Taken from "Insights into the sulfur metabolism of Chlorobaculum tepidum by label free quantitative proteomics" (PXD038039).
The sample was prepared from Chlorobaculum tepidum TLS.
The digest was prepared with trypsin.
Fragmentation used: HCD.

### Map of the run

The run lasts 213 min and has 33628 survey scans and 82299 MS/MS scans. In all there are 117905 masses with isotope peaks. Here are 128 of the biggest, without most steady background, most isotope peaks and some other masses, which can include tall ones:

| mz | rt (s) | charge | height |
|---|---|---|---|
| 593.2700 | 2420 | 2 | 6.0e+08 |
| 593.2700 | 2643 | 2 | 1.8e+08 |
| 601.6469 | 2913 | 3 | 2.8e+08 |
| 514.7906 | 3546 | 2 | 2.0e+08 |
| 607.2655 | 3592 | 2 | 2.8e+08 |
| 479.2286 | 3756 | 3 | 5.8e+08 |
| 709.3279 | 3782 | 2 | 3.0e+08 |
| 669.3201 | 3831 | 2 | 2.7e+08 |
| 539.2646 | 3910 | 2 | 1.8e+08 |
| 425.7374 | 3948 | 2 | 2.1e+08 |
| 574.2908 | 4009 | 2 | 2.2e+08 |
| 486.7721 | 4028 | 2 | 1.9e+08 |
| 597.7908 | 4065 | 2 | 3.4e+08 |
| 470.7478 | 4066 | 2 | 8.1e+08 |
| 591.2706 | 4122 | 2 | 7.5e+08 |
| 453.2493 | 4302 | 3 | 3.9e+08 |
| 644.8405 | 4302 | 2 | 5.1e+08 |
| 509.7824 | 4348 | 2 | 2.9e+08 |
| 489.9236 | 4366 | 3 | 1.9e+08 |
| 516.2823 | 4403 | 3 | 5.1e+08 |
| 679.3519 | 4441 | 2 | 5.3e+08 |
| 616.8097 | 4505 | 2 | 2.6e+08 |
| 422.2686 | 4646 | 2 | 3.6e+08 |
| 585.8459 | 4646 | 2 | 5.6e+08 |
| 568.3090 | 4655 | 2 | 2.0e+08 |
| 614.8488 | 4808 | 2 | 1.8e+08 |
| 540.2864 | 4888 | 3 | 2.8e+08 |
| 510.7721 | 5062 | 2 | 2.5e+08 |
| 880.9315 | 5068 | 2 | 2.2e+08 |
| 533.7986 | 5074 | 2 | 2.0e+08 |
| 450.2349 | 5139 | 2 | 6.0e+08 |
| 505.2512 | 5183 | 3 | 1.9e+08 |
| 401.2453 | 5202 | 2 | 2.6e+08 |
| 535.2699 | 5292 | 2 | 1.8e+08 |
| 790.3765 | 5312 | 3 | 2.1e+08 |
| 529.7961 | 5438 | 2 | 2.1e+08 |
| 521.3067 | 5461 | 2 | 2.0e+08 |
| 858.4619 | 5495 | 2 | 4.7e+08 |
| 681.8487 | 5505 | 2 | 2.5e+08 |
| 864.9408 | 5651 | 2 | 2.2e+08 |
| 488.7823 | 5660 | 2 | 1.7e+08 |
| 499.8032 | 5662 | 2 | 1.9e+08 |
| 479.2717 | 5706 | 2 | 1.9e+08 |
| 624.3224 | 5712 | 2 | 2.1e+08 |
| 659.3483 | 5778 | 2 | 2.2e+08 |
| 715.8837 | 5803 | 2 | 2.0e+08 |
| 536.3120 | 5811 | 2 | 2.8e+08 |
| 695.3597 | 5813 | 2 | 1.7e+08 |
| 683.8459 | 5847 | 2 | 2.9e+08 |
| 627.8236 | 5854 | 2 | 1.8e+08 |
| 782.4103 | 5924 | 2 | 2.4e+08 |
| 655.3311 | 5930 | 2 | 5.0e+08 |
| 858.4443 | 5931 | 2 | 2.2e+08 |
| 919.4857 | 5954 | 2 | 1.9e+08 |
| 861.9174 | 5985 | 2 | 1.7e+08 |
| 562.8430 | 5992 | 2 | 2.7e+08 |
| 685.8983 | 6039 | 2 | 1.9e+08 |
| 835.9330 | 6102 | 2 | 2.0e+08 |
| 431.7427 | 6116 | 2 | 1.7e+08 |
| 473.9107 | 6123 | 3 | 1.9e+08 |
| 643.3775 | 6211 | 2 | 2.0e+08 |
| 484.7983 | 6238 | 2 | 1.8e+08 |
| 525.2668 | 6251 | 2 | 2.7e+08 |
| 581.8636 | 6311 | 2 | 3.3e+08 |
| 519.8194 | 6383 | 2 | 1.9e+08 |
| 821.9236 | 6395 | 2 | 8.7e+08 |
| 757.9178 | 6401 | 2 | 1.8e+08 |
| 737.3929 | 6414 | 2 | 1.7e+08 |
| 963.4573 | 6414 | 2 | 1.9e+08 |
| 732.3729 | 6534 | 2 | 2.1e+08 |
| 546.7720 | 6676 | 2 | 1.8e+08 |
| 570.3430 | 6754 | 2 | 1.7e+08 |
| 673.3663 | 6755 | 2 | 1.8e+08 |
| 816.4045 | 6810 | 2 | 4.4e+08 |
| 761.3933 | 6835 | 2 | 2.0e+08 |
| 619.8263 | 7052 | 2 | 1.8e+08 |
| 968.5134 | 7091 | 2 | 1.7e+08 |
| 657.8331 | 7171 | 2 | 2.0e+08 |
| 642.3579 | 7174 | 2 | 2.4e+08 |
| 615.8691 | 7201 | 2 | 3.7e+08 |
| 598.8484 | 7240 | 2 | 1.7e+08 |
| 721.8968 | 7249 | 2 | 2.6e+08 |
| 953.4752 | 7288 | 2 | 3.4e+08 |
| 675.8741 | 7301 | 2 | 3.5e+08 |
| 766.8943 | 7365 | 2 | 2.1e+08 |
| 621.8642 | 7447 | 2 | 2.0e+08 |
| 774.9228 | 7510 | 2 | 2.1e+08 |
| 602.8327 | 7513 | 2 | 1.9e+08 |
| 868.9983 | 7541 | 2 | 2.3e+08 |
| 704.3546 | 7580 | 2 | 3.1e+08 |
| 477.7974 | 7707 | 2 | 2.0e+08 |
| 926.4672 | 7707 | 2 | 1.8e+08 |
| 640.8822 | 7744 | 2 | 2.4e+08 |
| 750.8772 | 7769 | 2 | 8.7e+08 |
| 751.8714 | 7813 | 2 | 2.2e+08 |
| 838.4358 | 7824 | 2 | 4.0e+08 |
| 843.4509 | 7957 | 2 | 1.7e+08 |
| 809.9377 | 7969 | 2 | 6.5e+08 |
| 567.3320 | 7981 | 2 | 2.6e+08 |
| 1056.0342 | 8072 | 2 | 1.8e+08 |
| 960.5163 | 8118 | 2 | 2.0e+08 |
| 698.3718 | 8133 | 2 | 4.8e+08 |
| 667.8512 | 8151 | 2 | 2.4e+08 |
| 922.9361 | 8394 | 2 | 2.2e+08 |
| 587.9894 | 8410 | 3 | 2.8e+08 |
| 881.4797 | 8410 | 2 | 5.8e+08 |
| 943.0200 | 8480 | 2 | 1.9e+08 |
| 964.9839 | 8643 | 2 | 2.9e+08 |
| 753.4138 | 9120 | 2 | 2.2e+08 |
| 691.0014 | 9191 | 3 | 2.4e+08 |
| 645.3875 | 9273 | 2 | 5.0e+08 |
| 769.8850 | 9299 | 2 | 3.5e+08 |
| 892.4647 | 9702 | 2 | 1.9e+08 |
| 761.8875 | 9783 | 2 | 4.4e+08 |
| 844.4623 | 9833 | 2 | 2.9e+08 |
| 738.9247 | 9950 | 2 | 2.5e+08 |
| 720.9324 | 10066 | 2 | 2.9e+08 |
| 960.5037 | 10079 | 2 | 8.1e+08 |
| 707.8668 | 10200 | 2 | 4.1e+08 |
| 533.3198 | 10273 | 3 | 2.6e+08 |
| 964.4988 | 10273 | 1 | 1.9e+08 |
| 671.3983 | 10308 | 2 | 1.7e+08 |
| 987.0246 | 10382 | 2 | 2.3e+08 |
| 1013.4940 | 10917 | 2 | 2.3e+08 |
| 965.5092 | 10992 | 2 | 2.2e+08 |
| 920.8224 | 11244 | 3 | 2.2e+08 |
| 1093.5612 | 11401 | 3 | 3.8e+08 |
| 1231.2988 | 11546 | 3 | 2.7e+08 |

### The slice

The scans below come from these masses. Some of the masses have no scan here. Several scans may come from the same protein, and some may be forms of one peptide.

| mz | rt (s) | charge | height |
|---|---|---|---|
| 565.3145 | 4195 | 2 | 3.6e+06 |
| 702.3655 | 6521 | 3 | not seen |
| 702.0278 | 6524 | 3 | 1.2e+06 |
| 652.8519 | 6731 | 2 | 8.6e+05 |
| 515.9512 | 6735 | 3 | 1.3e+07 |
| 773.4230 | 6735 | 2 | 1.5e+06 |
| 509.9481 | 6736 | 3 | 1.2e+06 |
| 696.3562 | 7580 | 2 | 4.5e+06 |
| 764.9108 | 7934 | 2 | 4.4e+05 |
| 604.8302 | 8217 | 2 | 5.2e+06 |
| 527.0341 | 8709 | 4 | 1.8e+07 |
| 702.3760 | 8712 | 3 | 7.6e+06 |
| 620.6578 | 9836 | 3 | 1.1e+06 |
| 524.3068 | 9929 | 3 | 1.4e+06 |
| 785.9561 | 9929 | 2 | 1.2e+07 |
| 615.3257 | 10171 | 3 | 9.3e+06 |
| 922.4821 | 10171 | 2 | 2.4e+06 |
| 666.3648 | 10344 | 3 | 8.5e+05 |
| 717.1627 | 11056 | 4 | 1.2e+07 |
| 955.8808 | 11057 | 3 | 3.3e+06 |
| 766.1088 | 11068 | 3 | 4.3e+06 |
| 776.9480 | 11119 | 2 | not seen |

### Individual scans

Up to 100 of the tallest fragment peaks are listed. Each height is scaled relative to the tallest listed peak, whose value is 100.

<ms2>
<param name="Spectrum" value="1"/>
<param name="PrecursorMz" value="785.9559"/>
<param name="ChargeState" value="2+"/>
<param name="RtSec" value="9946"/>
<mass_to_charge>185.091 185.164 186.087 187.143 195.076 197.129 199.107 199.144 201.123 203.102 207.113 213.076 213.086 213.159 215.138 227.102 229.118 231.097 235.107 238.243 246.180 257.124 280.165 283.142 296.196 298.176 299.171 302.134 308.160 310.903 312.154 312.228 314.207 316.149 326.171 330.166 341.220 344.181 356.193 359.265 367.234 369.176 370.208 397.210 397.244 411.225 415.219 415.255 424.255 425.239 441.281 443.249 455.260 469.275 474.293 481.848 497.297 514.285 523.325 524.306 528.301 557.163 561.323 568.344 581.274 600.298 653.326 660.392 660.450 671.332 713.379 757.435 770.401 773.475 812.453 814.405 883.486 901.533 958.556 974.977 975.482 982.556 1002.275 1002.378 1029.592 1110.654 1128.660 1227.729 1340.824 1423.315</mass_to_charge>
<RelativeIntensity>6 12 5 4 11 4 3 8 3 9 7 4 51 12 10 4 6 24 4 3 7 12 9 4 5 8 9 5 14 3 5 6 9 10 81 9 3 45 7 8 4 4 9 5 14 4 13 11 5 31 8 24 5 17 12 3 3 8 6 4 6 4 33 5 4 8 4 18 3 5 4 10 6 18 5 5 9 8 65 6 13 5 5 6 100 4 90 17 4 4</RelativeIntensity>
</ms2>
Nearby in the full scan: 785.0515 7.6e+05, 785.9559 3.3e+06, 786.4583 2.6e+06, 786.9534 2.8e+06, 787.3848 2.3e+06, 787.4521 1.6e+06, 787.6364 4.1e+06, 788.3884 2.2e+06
Labelled peaks:
y2 +VK: 246.180
y3 +L: 359.265
y4 +D: 474.293
y5 +S: 561.323
y6 +V: 660.392
y7 +L: 773.475
y8 +Q: 901.533
y9 +G: 958.556
y10 +A: 1029.592
y11 +V: 1128.660
y12 +V: 1227.729
y13 +L: 1340.824
b2 +ET: 231.097
b3 +L: 344.181
b4 +V: 443.249
y11-H2O: 1110.654
b2-H2O: 213.086
b3-H2O: 326.171
b4-H2O: 425.239
b5-H2O: 524.306
a2: 203.102
a4: 415.255
int(LV-CO): 185.164
int(GQ): 186.087
int(TL-CO): 187.143
int(TL-H2O): 197.129
int(VV): 199.144
int(DL-CO): 201.123
int(LV): 213.159
int(TL): 215.138
int(DL): 229.118
int(AGQ): 257.124
int(TLV-H2O): 296.196
int(GQL): 299.171
int(VSD): 302.134
int(LVV): 312.228
int(TLV): 314.207
int(SDL): 316.149
int(QLV): 341.220
int(VAGQ): 356.193
int(AGQL): 370.208
int(LVSD): 415.219
Possible peptides:
* ETLVVAGQLVSDLVK	very high
Protein: 1-deoxy-D-xylulose 5-phosphate reductoisomerase (dxr, Q8KG43)

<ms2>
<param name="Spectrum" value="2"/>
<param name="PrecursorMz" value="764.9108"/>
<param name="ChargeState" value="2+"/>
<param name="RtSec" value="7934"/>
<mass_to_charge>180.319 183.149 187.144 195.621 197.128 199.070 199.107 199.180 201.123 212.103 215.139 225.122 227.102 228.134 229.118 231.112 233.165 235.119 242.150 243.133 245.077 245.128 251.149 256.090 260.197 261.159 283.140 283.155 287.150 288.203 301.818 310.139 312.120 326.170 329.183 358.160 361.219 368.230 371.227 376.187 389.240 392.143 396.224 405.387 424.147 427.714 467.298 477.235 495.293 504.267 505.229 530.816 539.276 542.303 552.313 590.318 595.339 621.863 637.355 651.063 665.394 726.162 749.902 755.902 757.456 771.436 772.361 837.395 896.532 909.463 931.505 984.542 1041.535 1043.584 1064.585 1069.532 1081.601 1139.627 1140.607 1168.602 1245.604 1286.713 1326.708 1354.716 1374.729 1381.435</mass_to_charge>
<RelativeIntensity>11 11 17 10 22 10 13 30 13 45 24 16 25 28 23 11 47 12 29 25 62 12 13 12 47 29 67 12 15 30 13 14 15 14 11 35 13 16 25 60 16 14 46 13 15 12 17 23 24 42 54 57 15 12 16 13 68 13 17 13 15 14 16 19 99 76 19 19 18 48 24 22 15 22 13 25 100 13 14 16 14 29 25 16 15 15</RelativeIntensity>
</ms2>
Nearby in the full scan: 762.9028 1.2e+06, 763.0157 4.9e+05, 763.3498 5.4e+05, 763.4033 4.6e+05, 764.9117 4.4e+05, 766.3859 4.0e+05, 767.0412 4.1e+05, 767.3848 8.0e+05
Labelled peaks:
y3 +SVR: 361.219
y7: 757.456
y9²⁺ +FR: 530.816
y10²⁺ +E: 595.339
b2 +[Gln->pyro-Glu]-QI: 225.122
b6: 772.361
b9 +PSL: 1069.532
b10 +V: 1168.602
y8-NH3: 896.532
a2: 197.128
a9: 1041.535
a10: 1140.607
precursor-H2O²⁺: 755.902
Possible peptides:
* [Gln->pyro-Glu]-QIDEFRPSLVSVR	very high
Protein: 1-deoxy-D-xylulose 5-phosphate reductoisomerase (dxr, Q8KG43)

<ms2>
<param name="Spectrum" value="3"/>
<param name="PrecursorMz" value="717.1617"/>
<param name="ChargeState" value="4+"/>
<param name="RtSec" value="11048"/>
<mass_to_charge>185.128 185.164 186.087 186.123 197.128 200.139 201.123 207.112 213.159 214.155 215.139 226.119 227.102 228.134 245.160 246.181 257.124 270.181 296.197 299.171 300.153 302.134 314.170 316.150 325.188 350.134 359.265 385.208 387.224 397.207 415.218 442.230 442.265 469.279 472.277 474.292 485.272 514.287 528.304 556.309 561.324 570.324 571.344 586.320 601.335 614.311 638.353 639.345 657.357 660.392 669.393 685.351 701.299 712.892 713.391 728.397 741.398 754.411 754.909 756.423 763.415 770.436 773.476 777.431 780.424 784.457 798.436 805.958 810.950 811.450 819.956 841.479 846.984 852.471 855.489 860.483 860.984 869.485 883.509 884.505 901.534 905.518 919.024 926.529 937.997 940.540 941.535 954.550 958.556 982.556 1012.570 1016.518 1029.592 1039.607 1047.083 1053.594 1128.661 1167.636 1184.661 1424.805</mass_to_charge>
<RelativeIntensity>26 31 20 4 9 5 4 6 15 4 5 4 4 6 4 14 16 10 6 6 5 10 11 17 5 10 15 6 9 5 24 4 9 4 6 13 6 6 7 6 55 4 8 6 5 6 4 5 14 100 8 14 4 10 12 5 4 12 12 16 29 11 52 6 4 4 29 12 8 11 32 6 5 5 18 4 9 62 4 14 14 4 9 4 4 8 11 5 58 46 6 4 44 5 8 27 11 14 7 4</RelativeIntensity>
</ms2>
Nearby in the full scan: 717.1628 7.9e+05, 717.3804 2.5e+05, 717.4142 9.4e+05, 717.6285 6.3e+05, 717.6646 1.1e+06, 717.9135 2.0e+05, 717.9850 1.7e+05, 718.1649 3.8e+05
Relative to scan 1, the neutral mass is about 1294.72 Da heavier. Shared peaks include scan 1's y4, y5, y6, y7, y8, y9, y10 and y11.
Labelled peaks:
y2 +VK: 246.181
y3 +L: 359.265
y4 +D: 474.292
y5 +S: 561.324
y6 +V: 660.392
y7 +L: 773.476
y8 +Q: 901.534
y9 +G: 958.556
y10 +A: 1029.592
y11 +V: 1128.661
b2 +AI: 185.128
b3 +E: 314.170
b4 +A: 385.208
b5 +G: 442.230
b6 +K: 570.324
b7 +D: 685.351
b8 +I: 798.436
b10 +AL: 982.556
b11 +A: 1053.594
b12 +N: 1167.636
b14²⁺ +KE: 712.892
b15²⁺ +T: 763.415
b16²⁺ +L: 819.956
b18²⁺ +VV: 919.024
b19²⁺ +A: 954.550
b21²⁺ +GQ: 1047.083
y8-NH3: 884.505
y8-H2O²⁺: 442.265
y9-H2O: 940.540
y9-NH3: 941.535
y10-NH3: 1012.570
b8-H2O: 780.424
b15-H2O²⁺: 754.411
b16-H2O²⁺: 810.950
b16-NH3²⁺: 811.450
b17-H2O²⁺: 860.483
b17-NH3²⁺: 860.984
a7: 657.357
a8: 770.436
int(LV-CO): 185.164
int(AN): 186.087
int(GK): 186.123
int(TL-H2O): 197.128
int(LV): 213.159
int(TL): 215.139
int(VAG): 228.134
int(AGQ): 257.124
int(VVA): 270.181
int(LAN): 299.171
int(DIA): 300.153
int(VSD): 302.134
int(SDL): 316.150
int(LVSD): 415.218
int(KETL): 472.277
b14²⁺ isotope: 713.391
b15-H2O²⁺ isotope: 754.909
Possible peptides:
* AIEAGKDIALANKETLVVAGQLVSDLVK	very high
Protein: 1-deoxy-D-xylulose 5-phosphate reductoisomerase (dxr, Q8KG43)

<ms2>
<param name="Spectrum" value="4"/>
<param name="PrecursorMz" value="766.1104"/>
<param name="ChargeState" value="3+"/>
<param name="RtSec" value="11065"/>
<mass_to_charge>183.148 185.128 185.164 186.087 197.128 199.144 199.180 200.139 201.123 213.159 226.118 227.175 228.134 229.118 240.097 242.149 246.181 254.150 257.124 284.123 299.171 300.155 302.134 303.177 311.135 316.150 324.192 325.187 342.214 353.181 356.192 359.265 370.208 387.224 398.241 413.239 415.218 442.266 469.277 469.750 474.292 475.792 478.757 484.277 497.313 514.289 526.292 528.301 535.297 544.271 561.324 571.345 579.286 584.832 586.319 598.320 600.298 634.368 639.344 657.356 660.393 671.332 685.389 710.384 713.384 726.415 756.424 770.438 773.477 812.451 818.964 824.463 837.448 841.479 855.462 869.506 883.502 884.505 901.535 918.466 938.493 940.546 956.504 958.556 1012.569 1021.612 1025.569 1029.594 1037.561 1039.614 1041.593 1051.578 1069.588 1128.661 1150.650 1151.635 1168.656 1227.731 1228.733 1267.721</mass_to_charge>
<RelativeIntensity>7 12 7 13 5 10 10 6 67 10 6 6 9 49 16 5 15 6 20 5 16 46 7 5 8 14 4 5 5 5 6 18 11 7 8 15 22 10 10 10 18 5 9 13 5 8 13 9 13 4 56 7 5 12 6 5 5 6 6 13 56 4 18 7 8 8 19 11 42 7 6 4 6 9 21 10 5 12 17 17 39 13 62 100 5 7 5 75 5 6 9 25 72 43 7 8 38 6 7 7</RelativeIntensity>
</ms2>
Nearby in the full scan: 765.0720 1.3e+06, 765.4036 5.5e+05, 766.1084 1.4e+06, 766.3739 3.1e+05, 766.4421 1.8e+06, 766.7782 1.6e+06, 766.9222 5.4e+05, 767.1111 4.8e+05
Relative to scan 3, the neutral mass is about 569.31 Da lighter. Recurring here: that scan's y4, y5, y6, y7, y8, y9, y10 and y11. Moved by the same mass, divided by the ion's charge: scan 3's b10 to 413.239 (b4 here), b11 to 484.277 (b5 here), b12 to 598.320 (b6 here), b15²⁺ to 478.757 (b9²⁺ here), b16²⁺ to 535.297 (b10²⁺ here).
Labelled peaks:
y2 +VK: 246.181
y3 +L: 359.265
y4 +D: 474.292
y5 +S: 561.324
y6 +V: 660.393
y7 +L: 773.477
y8 +Q: 901.535
y9 +G: 958.556
y10 +A: 1029.594
y11 +V: 1128.661
y12 +V: 1227.731
b2 +DI: 229.118
b3 +A: 300.155
b4 +L: 413.239
b5 +A: 484.277
b6 +N: 598.320
b7 +K: 726.415
b8 +E: 855.462
b9 +T: 956.504
b9²⁺: 478.757
b10 +L: 1069.588
b10²⁺: 535.297
b11 +V: 1168.656
b11²⁺: 584.832
b12 +V: 1267.721
b12²⁺: 634.368
b16²⁺: 818.964
y8-NH3: 884.505
y8-H2O²⁺: 442.266
y9-H2O: 940.546
y10-NH3: 1012.569
b8-H2O: 837.448
b9-H2O: 938.493
b9-H2O²⁺: 469.750
b10-H2O: 1051.578
b10-H2O²⁺: 526.292
b11-H2O: 1150.650
b11-NH3: 1151.635
a2: 201.123
a10: 1041.593
int(IA): 185.128
int(LV-CO): 185.164
int(AN): 186.087
int(VV): 199.144
int(LV): 213.159
int(VAG): 228.134
int(QL): 242.149
int(AGQ): 257.124
int(VSD-H2O): 284.123
int(LAN): 299.171
int(VSD): 302.134
int(SDL): 316.150
int(VAGQ): 356.192
int(ALAN): 370.208
int(GQLV): 398.241
int(LVSD): 415.218
y12 isotope: 1228.733
Possible peptides:
* DIALANKETLVVAGQLVSDLVK	very high
Protein: 1-deoxy-D-xylulose 5-phosphate reductoisomerase (dxr, Q8KG43)

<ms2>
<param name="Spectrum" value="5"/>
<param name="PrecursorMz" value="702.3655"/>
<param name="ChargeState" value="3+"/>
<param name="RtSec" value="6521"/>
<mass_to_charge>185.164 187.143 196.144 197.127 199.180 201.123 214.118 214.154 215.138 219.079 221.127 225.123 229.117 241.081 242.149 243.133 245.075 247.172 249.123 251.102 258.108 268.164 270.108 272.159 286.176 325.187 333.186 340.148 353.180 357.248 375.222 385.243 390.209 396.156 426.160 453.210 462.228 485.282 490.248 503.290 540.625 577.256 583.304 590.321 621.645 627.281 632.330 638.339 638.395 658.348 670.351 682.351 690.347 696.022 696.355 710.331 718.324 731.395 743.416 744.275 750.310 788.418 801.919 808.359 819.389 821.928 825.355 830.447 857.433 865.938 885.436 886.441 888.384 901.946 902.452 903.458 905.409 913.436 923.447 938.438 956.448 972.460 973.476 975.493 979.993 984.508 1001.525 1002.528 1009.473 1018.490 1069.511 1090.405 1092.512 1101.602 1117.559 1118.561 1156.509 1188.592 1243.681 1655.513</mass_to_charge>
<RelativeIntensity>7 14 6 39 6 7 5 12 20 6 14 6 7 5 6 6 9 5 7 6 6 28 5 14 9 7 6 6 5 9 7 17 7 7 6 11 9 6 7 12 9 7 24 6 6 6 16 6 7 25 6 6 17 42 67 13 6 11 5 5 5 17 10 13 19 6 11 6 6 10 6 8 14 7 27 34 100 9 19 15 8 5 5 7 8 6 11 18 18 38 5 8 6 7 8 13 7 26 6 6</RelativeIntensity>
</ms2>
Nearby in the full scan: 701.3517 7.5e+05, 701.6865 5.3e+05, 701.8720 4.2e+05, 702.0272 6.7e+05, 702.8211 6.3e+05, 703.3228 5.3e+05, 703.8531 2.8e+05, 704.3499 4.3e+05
Labelled peaks:
y3 +ASR: 333.186
y4 +E: 462.228
y5 +D: 577.256
y12²⁺: 658.348
y15³⁺ +EFR: 583.304
y16³⁺ +D: 621.645
b2 +QI: 242.149
b7: 886.441
b8 +S: 973.476
b14²⁺: 821.928
y15-NH3²⁺: 865.938
y16-NH3²⁺: 923.447
y17-NH3²⁺: 979.993
b2-NH3: 225.123
b3-NH3: 340.148
b8-NH3: 956.448
a2: 214.154
precursor-H2O³⁺: 696.022
precursor-NH3³⁺: 696.355
int(VSV-H2O): 268.164
int(VSV): 286.176
Possible peptides:
* QIDEFRPSLVSVRDEASR at M+1	high
Protein: 1-deoxy-D-xylulose 5-phosphate reductoisomerase (dxr, Q8KG43)

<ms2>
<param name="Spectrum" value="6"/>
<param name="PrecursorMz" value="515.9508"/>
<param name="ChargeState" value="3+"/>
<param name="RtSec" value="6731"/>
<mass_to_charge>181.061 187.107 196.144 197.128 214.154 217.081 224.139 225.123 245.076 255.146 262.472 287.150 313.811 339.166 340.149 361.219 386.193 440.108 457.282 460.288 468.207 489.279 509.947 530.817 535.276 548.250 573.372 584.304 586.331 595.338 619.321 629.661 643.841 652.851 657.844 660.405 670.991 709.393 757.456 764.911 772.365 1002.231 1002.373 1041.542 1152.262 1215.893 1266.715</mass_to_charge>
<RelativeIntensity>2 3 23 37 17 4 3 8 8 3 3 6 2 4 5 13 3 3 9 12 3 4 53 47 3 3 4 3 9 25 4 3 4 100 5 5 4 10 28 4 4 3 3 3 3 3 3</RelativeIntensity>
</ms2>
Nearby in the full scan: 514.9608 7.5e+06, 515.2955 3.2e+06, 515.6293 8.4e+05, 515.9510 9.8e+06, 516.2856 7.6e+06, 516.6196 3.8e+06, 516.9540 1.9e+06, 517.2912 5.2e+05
Against scan 2, this peptide measures about 17.02 Da heavier. Shared peaks include scan 2's y3, y7, y9²⁺ and y10²⁺.
Labelled peaks:
y3 +SVR: 361.219
y4 +V: 460.288
y5 +L: 573.372
y6 +S: 660.405
y7 +P: 757.456
y8²⁺ +R: 457.282
y9²⁺ +F: 530.817
y10²⁺ +E: 595.338
y11²⁺ +D: 652.851
y12²⁺ +I: 709.393
y10-H2O²⁺: 586.331
y11-H2O²⁺: 643.841
b2-H2O: 224.139
b2-NH3: 225.123
b3-H2O: 339.166
b3-NH3: 340.149
b4-H2O: 468.207
b6-NH3: 772.365
b6-H2O²⁺: 386.193
a2: 214.154
precursor-H2O³⁺: 509.947
int(VS): 187.107
int(DE-CO): 217.081
int(DE): 245.076
int(DEFR): 548.250
Possible peptides:
* QIDEFRPSLVSVR	very high
Protein: 1-deoxy-D-xylulose 5-phosphate reductoisomerase (dxr, Q8KG43)

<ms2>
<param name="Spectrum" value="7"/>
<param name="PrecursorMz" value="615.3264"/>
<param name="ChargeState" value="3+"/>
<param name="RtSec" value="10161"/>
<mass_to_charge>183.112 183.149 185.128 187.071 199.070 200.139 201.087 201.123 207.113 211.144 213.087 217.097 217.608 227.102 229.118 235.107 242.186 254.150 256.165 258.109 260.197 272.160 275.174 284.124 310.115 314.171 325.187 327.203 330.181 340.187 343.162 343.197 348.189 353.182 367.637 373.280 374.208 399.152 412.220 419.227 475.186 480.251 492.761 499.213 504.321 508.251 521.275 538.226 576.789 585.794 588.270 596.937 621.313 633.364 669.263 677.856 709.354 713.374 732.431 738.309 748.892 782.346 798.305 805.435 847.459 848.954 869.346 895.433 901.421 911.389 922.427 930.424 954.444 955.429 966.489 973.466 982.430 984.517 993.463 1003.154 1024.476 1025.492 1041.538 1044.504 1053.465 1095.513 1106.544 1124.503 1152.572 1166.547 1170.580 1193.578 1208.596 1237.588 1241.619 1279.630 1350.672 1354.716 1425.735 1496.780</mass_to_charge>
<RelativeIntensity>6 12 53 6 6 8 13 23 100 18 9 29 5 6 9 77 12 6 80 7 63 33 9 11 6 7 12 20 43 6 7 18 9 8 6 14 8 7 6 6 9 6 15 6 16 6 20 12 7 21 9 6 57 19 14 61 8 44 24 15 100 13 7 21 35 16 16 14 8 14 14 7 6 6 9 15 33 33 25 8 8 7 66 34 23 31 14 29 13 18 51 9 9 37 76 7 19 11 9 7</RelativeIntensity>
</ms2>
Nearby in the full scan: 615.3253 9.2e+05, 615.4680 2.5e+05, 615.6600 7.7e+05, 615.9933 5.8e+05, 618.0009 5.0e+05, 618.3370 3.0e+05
Labelled peaks:
y2 +LK: 260.197
y3 +L: 373.280
y4 +M: 504.321
y5 +E: 633.364
y6 +V: 732.431
y7 +D: 847.459
y8 +H: 984.517
y8²⁺: 492.761
y9 +G: 1041.538
y9²⁺: 521.275
y10 +E: 1170.580
y10²⁺: 585.794
y11 +A: 1241.619
y11²⁺: 621.313
y12²⁺ +L: 677.856
y13 +A: 1425.735
y13²⁺: 713.374
y14 +A: 1496.780
y14²⁺: 748.892
y15²⁺ +I: 805.435
y16²⁺ +S: 848.954
b2 +FS: 235.107
b3 +I: 348.189
b4 +A: 419.227
y2-H2O: 242.186
y10-H2O: 1152.572
y10-H2O²⁺: 576.789
b2-H2O: 217.097
b3-H2O: 330.181
a2: 207.113
int(SI-H2O): 183.112
int(IA): 185.128
int(EG): 187.071
int(AE): 201.087
int(SI): 201.123
int(VE): 229.118
int(SIA-H2O): 254.150
int(IAA): 256.165
int(AEG): 258.109
int(SIA): 272.160
int(GHD): 310.115
int(LAE): 314.171
int(AALA): 327.203
int(SIAA): 343.197
int(DVEM): 475.186
Possible peptides:
* FSIAALAEGHDVEMLLK	very high
Protein: 1-deoxy-D-xylulose 5-phosphate reductoisomerase (dxr, Q8KG43)

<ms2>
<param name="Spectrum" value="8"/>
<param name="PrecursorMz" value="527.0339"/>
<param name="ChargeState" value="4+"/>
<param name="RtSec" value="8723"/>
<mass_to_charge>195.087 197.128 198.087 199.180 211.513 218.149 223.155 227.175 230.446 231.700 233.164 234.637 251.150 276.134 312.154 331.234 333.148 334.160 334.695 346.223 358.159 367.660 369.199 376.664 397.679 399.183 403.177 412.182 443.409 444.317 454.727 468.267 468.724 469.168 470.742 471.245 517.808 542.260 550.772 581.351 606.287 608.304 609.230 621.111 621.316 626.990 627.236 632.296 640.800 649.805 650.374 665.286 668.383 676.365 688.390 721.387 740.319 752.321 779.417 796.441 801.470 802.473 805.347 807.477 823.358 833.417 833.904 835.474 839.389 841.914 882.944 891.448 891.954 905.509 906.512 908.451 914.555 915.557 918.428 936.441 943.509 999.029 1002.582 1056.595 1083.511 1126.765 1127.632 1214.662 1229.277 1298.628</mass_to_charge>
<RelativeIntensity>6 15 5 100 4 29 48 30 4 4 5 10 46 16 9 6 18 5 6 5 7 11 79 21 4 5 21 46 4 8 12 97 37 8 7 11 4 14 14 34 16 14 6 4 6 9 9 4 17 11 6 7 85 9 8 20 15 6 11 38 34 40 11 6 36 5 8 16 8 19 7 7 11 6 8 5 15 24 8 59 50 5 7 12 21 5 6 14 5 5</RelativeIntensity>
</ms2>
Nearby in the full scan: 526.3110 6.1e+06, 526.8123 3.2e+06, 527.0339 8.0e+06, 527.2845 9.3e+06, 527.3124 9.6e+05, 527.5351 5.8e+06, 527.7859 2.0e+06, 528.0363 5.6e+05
Labelled peaks:
y3 +GHR: 369.199
y4 +V: 468.267
y4²⁺: 234.637
y5 +L: 581.351
y6 +S: 668.383
y6²⁺: 334.695
y7 +Q: 796.441
y8 +F: 943.509
y9 +I: 1056.595
y10 +A: 1127.632
y11 +S: 1214.662
y12²⁺ +H: 676.365
y15²⁺ +DSE: 841.914
y17³⁺ +PV: 626.990
b2 +LL: 227.175
b8: 891.448
y6-H2O: 650.374
y7-NH3: 779.417
y16-NH3²⁺: 882.944
a2: 199.180
int(GH): 195.087
int(PV): 197.128
int(FQ): 276.134
int(PVD): 312.154
int(DSEH): 469.168
int(PVDSEH): 665.286
Possible peptides:
* LLPVDSEHSAIFQSLVGHR	very high
Protein: 1-deoxy-D-xylulose 5-phosphate reductoisomerase (dxr, Q8KG43)
Likely interfering peptide: HLLEDLLAK [z=2] - y2 218.149, b2 251.150, y3 331.234, y4 444.317, b5 608.304, y6 688.390, b6 721.387, y7 801.470, b8 905.509, y8 914.555

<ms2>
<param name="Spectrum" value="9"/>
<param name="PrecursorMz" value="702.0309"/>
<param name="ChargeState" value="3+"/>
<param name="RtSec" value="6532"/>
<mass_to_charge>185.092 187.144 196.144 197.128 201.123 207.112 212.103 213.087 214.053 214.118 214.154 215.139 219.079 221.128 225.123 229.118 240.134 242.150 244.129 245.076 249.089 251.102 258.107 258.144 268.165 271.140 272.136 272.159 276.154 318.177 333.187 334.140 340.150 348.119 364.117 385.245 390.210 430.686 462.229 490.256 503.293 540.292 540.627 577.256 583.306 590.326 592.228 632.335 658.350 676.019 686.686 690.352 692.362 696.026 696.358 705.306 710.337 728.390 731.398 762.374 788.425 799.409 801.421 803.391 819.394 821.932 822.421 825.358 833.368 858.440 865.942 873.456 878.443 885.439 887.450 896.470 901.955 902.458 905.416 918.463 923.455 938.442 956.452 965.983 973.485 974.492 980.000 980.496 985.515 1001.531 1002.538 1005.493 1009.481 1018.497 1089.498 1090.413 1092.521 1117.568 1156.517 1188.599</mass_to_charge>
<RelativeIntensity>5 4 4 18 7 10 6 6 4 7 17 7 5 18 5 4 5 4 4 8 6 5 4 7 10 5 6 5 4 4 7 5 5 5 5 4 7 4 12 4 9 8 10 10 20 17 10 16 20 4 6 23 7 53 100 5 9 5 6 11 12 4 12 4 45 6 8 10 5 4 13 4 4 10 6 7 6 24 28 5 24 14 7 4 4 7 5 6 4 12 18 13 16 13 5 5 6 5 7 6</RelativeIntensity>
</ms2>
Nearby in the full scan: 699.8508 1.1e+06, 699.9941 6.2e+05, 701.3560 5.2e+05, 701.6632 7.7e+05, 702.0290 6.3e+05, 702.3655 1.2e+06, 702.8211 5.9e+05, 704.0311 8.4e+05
Labelled peaks:
y3 +ASR: 333.187
y4 +E: 462.229
y5 +D: 577.256
y12²⁺: 658.350
y15³⁺ +EFR: 583.306
b2 +QI: 242.150
b14²⁺: 821.932
y14-NH3²⁺: 801.421
y15-NH3²⁺: 865.942
y16-NH3²⁺: 923.455
y17-NH3²⁺: 980.000
b2-NH3: 225.123
b3-NH3: 340.150
b8-NH3: 956.452
a2: 214.154
precursor-H2O³⁺: 696.026
precursor-NH3³⁺: 696.358
y17-NH3²⁺ isotope: 980.496
Possible peptides:
* QIDEFRPSLVSVRDEASR	high
Protein: 1-deoxy-D-xylulose 5-phosphate reductoisomerase (dxr, Q8KG43)
Likely interfering peptide: TFM[Oxidation]ALDGYDVEK [z=2] - y2 276.154, y6 710.337, y7 825.358, y8 938.442, y9 1009.481, y10 1156.517

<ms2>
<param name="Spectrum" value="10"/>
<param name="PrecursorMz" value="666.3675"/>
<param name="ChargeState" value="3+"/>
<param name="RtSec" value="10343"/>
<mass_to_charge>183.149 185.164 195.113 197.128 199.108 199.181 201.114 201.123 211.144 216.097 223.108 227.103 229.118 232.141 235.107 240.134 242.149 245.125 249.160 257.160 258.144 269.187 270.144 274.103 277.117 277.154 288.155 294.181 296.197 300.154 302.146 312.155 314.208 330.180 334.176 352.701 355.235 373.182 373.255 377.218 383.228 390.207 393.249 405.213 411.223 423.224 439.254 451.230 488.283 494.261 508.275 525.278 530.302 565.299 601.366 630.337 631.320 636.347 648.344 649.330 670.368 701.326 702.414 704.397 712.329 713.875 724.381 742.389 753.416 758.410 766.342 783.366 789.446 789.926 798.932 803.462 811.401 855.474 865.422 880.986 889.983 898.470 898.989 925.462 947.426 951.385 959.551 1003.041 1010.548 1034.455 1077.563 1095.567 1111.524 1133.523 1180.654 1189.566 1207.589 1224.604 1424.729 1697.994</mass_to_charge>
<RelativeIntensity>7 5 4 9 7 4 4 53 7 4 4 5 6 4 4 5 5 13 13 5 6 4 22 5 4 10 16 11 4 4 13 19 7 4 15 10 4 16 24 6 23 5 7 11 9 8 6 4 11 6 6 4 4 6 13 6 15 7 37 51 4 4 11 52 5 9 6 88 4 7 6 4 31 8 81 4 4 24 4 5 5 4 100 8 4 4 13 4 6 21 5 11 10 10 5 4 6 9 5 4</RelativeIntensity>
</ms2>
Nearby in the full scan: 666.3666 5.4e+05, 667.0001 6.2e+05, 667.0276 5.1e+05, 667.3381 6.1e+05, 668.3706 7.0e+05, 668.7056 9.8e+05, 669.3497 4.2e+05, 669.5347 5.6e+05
Labelled peaks: none
Possible peptides: no reliable match

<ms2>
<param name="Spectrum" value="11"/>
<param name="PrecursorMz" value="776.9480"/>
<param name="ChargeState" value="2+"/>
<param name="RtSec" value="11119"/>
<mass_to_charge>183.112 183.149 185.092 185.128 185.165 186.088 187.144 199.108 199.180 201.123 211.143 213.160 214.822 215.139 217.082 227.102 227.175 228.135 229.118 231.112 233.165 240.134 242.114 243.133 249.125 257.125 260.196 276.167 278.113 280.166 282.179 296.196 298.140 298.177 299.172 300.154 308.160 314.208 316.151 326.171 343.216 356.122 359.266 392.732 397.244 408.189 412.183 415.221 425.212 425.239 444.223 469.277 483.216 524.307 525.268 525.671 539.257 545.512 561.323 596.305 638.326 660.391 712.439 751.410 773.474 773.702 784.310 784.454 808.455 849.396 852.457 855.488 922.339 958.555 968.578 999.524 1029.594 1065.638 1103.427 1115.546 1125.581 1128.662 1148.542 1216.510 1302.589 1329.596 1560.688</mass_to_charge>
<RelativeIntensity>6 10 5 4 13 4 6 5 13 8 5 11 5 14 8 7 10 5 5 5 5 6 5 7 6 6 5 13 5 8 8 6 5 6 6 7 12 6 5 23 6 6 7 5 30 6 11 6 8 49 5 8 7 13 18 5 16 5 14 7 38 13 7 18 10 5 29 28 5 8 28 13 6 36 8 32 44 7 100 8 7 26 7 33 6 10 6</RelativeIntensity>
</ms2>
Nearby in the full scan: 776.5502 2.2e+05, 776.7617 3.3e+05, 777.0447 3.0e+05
Relative to scan 1, this peptide measures about 18.02 Da lighter. Shared peaks include scan 1's y3, y5, y6, y7, y9, y10 and y11. Moved by the same mass: scan 1's b3 to 326.171, b4 to 425.239.
Labelled peaks:
y3 +LVK: 359.266
y5 +SD: 561.323
y6 +V: 660.391
y7 +L: 773.474
y9 +GQ: 958.555
y10 +A: 1029.594
y11 +V: 1128.662
b3 +[Glu->pyro-Glu]-ETL: 326.171
b4 +V: 425.239
b5 +V: 524.307
b3-H2O: 308.160
a2: 185.092
a3: 298.177
a4: 397.244
int(VAG): 228.135
int(AGQ): 257.125
int(TLV-H2O): 296.196
int(SDL-H2O): 298.140
int(GQL): 299.172
int(TLV): 314.208
int(SDL): 316.151
int(LVSD): 415.221
Possible peptides:
* [Glu->pyro-Glu]-ETLVVAGQLVSDLVK	moderate
Protein: 1-deoxy-D-xylulose 5-phosphate reductoisomerase (dxr, Q8KG43), if the peptide is right

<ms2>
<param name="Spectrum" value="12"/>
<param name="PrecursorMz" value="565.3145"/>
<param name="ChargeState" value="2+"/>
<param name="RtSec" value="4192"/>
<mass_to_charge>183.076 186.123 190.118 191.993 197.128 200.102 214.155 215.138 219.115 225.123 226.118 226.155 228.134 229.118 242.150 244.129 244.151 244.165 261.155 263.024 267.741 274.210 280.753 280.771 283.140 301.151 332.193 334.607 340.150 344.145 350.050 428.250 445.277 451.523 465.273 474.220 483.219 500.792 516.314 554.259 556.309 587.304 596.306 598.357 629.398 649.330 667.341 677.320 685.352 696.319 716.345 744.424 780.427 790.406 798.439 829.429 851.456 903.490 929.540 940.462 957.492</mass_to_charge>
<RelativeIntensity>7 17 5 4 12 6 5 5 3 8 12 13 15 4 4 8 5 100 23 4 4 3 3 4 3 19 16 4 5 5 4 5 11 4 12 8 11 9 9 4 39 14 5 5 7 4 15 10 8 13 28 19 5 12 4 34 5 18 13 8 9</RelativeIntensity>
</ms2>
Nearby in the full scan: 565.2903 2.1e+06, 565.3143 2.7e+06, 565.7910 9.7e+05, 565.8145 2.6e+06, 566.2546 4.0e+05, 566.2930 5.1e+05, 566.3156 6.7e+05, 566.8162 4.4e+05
Labelled peaks:
y2 +NK: 261.155
y3 +A: 332.193
y4 +L: 445.277
y5 +A: 516.314
y6 +I: 629.398
y7 +D: 744.424
y9 +GK: 929.540
y9²⁺: 465.273
y10²⁺ +A: 500.792
b7: 685.352
b8 +L: 798.439
y2-NH3: 244.129
y4-NH3: 428.250
b2-H2O: 183.076
b5-H2O: 483.219
b6-H2O: 596.306
b7-H2O: 667.341
b8-H2O: 780.427
b9-H2O: 851.456
precursor-H2O²⁺: 556.309
int(GKD): 301.151
Possible peptides:
* EAGKDIALANK	very high
Protein: 1-deoxy-D-xylulose 5-phosphate reductoisomerase (dxr, Q8KG43)

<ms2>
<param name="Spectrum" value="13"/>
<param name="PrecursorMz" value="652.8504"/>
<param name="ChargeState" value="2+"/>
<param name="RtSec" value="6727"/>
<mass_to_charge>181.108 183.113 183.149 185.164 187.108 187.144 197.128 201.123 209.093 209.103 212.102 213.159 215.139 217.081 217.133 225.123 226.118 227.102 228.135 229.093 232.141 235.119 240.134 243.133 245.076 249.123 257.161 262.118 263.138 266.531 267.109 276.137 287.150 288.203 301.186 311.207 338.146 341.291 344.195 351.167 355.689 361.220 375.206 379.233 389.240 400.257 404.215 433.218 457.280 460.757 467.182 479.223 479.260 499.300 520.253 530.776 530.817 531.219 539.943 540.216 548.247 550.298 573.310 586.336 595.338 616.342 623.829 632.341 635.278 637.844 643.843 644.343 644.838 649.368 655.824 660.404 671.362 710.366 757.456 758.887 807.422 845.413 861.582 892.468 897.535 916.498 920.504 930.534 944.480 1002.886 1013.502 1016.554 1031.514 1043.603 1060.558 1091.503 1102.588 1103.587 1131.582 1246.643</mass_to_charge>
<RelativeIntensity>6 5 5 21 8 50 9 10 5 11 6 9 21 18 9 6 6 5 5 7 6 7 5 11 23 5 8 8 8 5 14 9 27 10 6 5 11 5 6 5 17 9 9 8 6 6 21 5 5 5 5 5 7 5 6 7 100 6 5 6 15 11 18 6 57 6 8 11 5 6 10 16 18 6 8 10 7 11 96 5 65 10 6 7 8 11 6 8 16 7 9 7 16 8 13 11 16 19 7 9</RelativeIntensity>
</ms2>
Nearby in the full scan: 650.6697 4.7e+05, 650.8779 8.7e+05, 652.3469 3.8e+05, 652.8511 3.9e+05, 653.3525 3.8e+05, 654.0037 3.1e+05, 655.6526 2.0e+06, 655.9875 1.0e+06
Against scan 6, the neutral mass is about 241.14 Da lighter. Shared peaks include that scan's y3, y6, y7, y8²⁺, y9²⁺ and y10²⁺.
Labelled peaks:
y3 +SVR: 361.220
y6 +SLV: 660.404
y7 +P: 757.456
y7²⁺: 379.233
y8²⁺ +R: 457.280
y9²⁺ +F: 530.817
y10²⁺ +E: 595.338
b2 +DE: 245.076
b4 +FR: 548.247
b7 +PSL: 845.413
b8 +V: 944.480
b9 +S: 1031.514
y2-NH3: 257.161
y3-NH3: 344.195
y9-NH3: 1043.603
y10-H2O²⁺: 586.336
b4-NH3: 531.219
b9-H2O: 1013.502
a2: 217.081
a4: 520.253
precursor-H2O²⁺: 643.843
precursor-NH3²⁺: 644.343
int(EFR): 433.218
Possible peptides:
* DEFRPSLVSVR	very high
Protein: 1-deoxy-D-xylulose 5-phosphate reductoisomerase (dxr, Q8KG43)

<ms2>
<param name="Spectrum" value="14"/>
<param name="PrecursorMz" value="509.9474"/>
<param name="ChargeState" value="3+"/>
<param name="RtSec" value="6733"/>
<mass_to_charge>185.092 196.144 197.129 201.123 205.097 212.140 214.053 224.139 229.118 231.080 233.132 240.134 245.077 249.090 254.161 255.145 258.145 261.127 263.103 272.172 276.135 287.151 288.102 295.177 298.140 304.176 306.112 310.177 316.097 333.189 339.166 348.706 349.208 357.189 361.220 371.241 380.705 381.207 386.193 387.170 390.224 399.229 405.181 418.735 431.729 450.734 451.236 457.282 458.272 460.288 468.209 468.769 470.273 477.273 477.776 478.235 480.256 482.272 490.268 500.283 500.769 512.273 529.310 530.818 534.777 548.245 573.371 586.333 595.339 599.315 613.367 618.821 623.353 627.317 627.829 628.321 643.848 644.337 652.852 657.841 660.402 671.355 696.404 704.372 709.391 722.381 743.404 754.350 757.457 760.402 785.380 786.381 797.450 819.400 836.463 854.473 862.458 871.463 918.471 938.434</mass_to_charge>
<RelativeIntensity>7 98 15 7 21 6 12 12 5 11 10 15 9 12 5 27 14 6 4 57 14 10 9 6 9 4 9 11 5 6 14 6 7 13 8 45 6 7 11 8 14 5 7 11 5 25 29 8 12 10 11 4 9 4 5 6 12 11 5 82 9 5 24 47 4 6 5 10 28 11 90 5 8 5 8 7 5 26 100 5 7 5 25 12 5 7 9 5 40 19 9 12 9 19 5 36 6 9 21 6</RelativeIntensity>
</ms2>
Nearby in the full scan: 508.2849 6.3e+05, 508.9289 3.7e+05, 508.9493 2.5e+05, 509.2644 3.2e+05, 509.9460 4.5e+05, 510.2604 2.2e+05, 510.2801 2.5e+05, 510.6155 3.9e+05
Labelled peaks: none
Possible peptides: no peptide assigned

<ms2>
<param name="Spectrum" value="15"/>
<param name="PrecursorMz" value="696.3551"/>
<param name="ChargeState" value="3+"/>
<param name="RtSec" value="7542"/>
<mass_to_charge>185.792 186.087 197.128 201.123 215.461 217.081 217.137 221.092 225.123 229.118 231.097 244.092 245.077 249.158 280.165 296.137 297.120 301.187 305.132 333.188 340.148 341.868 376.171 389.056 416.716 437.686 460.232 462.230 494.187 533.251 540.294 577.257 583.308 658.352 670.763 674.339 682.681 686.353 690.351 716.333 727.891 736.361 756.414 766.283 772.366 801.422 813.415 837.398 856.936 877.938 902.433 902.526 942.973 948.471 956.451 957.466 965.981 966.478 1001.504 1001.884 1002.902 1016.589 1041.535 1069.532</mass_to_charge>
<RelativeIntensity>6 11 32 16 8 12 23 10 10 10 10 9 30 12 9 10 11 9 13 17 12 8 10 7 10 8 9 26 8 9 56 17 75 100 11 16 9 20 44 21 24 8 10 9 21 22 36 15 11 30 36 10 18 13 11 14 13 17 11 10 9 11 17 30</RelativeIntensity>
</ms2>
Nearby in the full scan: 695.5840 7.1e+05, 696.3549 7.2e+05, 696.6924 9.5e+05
Compared with scan 9, the neutral mass is about 17.03 Da lighter. Recurring here: that scan's y3, y4, y5, y12²⁺ and y15³⁺. Moved by the same mass, divided by the ion's charge: that scan's b2 to 225.123, b14²⁺ to 813.415.
Labelled peaks:
y3 +ASR: 333.188
y4 +E: 462.230
y5 +D: 577.257
y7²⁺ +VR: 416.716
y8²⁺ +S: 460.232
y12²⁺: 658.352
y15³⁺ +EFR: 583.308
b2 +[Gln->pyro-Glu]-QI: 225.123
b3 +D: 340.148
b6 +EFR: 772.366
b8 +PS: 956.451
b9 +L: 1069.532
b14²⁺: 813.415
b15²⁺ +E: 877.938
y6-NH3: 716.333
y8-NH3: 902.433
y9-NH3: 1001.504
y13-NH3²⁺: 727.891
y14-NH3²⁺: 801.422
a2: 197.128
a9: 1041.535
precursor-H2O³⁺: 690.351
int(SL): 201.123
int(DE-CO): 217.081
int(ID): 229.118
int(DE): 245.077
Possible peptides:
* [Gln->pyro-Glu]-QIDEFRPSLVSVRDEASR	very high
Protein: 1-deoxy-D-xylulose 5-phosphate reductoisomerase (dxr, Q8KG43)

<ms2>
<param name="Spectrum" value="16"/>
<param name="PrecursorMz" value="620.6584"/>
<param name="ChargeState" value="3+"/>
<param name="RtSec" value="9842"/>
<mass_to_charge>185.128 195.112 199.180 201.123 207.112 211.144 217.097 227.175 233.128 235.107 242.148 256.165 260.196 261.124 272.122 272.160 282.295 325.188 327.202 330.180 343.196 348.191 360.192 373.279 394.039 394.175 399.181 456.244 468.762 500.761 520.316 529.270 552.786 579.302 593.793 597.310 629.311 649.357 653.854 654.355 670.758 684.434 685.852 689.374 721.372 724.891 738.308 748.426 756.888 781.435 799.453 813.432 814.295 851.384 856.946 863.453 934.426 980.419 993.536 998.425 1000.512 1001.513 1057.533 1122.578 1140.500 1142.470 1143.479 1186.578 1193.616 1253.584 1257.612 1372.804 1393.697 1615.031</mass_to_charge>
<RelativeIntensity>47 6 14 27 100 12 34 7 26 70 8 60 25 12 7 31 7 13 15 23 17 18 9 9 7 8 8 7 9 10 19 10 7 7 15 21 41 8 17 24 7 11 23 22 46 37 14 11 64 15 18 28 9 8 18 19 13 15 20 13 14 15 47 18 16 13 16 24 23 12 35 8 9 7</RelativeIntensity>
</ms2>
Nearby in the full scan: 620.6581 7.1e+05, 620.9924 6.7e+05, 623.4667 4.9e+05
Against scan 7, the neutral mass is about 16.00 Da heavier. Shared peaks include that scan's b2, b3, y2 and y3. Shifted by that mass: that scan's y4 to 520.316, y5 to 649.357, y6 to 748.426, y7 to 863.453, y8 to 1000.512.
Labelled peaks:
y2 +LK: 260.196
y3 +L: 373.279
y4 +M[Oxidation]: 520.316
y5 +E: 649.357
y6 +V: 748.426
y7 +D: 863.453
y8 +H: 1000.512
y8²⁺: 500.761
y9 +G: 1057.533
y9²⁺: 529.270
y10 +E: 1186.578
y10²⁺: 593.793
y11 +A: 1257.612
y11²⁺: 629.311
y12²⁺ +L: 685.852
y13²⁺ +A: 721.372
y14²⁺ +A: 756.888
y15²⁺ +I: 813.432
y16²⁺ +S: 856.946
b2 +FS: 235.107
b3 +I: 348.191
y7-CH4SO: 799.453
y8-CH4SO²⁺: 468.762
y9-CH4SO: 993.536
y10-CH4SO: 1122.578
y11-CH4SO: 1193.616
y11-CH4SO²⁺: 597.310
y12-CH4SO²⁺: 653.854
y13-CH4SO²⁺: 689.374
y14-CH4SO²⁺: 724.891
y15-CH4SO²⁺: 781.435
b2-H2O: 217.097
b3-H2O: 330.180
a2: 207.112
int(IA): 185.128
int(LL-CO): 199.180
int(SI): 201.123
int(LL): 227.175
int(IAA): 256.165
int(M[Oxidation]L): 261.124
int(SIA): 272.160
int(AALA): 327.202
int(SIAA): 343.196
y12-CH4SO²⁺ isotope: 654.355
y8 isotope: 1001.513
Possible peptides:
* FSIAALAEGHDVEM[Oxidation]LLK	very high
Protein: 1-deoxy-D-xylulose 5-phosphate reductoisomerase (dxr, Q8KG43)

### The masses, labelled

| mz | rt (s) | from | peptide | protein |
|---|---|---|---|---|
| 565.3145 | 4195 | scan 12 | EAGKDIALANK | dxr |
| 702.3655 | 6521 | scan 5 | QIDEFRPSLVSVRDEASR at M+1 | dxr |
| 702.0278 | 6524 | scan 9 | QIDEFRPSLVSVRDEASR | dxr |
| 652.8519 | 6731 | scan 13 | DEFRPSLVSVR | dxr |
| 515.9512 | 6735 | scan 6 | QIDEFRPSLVSVR | dxr |
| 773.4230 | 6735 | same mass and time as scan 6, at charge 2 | QIDEFRPSLVSVR | dxr |
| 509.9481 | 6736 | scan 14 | unknown | - |
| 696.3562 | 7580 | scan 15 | [Gln->pyro-Glu]-QIDEFRPSLVSVRDEASR | dxr |
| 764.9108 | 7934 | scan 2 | [Gln->pyro-Glu]-QIDEFRPSLVSVR | dxr |
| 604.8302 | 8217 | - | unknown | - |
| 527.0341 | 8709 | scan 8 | LLPVDSEHSAIFQSLVGHR | dxr |
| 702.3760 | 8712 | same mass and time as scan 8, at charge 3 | LLPVDSEHSAIFQSLVGHR | dxr |
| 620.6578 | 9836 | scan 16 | FSIAALAEGHDVEM[Oxidation]LLK | dxr |
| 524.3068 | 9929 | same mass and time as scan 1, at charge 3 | ETLVVAGQLVSDLVK | dxr |
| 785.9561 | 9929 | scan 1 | ETLVVAGQLVSDLVK | dxr |
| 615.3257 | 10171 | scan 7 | FSIAALAEGHDVEMLLK | dxr |
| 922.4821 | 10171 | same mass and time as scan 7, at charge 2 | FSIAALAEGHDVEMLLK | dxr |
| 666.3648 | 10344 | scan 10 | unknown | - |
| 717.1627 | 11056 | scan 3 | AIEAGKDIALANKETLVVAGQLVSDLVK | dxr |
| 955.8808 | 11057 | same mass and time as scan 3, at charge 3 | AIEAGKDIALANKETLVVAGQLVSDLVK | dxr |
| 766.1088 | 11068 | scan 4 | DIALANKETLVVAGQLVSDLVK | dxr |
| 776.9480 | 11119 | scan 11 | [Glu->pyro-Glu]-ETLVVAGQLVSDLVK (uncertain) | dxr, if the peptide is right |

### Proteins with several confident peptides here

- Scans 1, 2, 3, 4, 5, 6, 7, 8, 9, 12, 13, 15 and 16: 9 peptides of 1-deoxy-D-xylulose 5-phosphate reductoisomerase (dxr, Q8KG43). These scans cover residues 28-62, 111-138 and 144-162 of its 382 residues. Scan 11 may belong here too.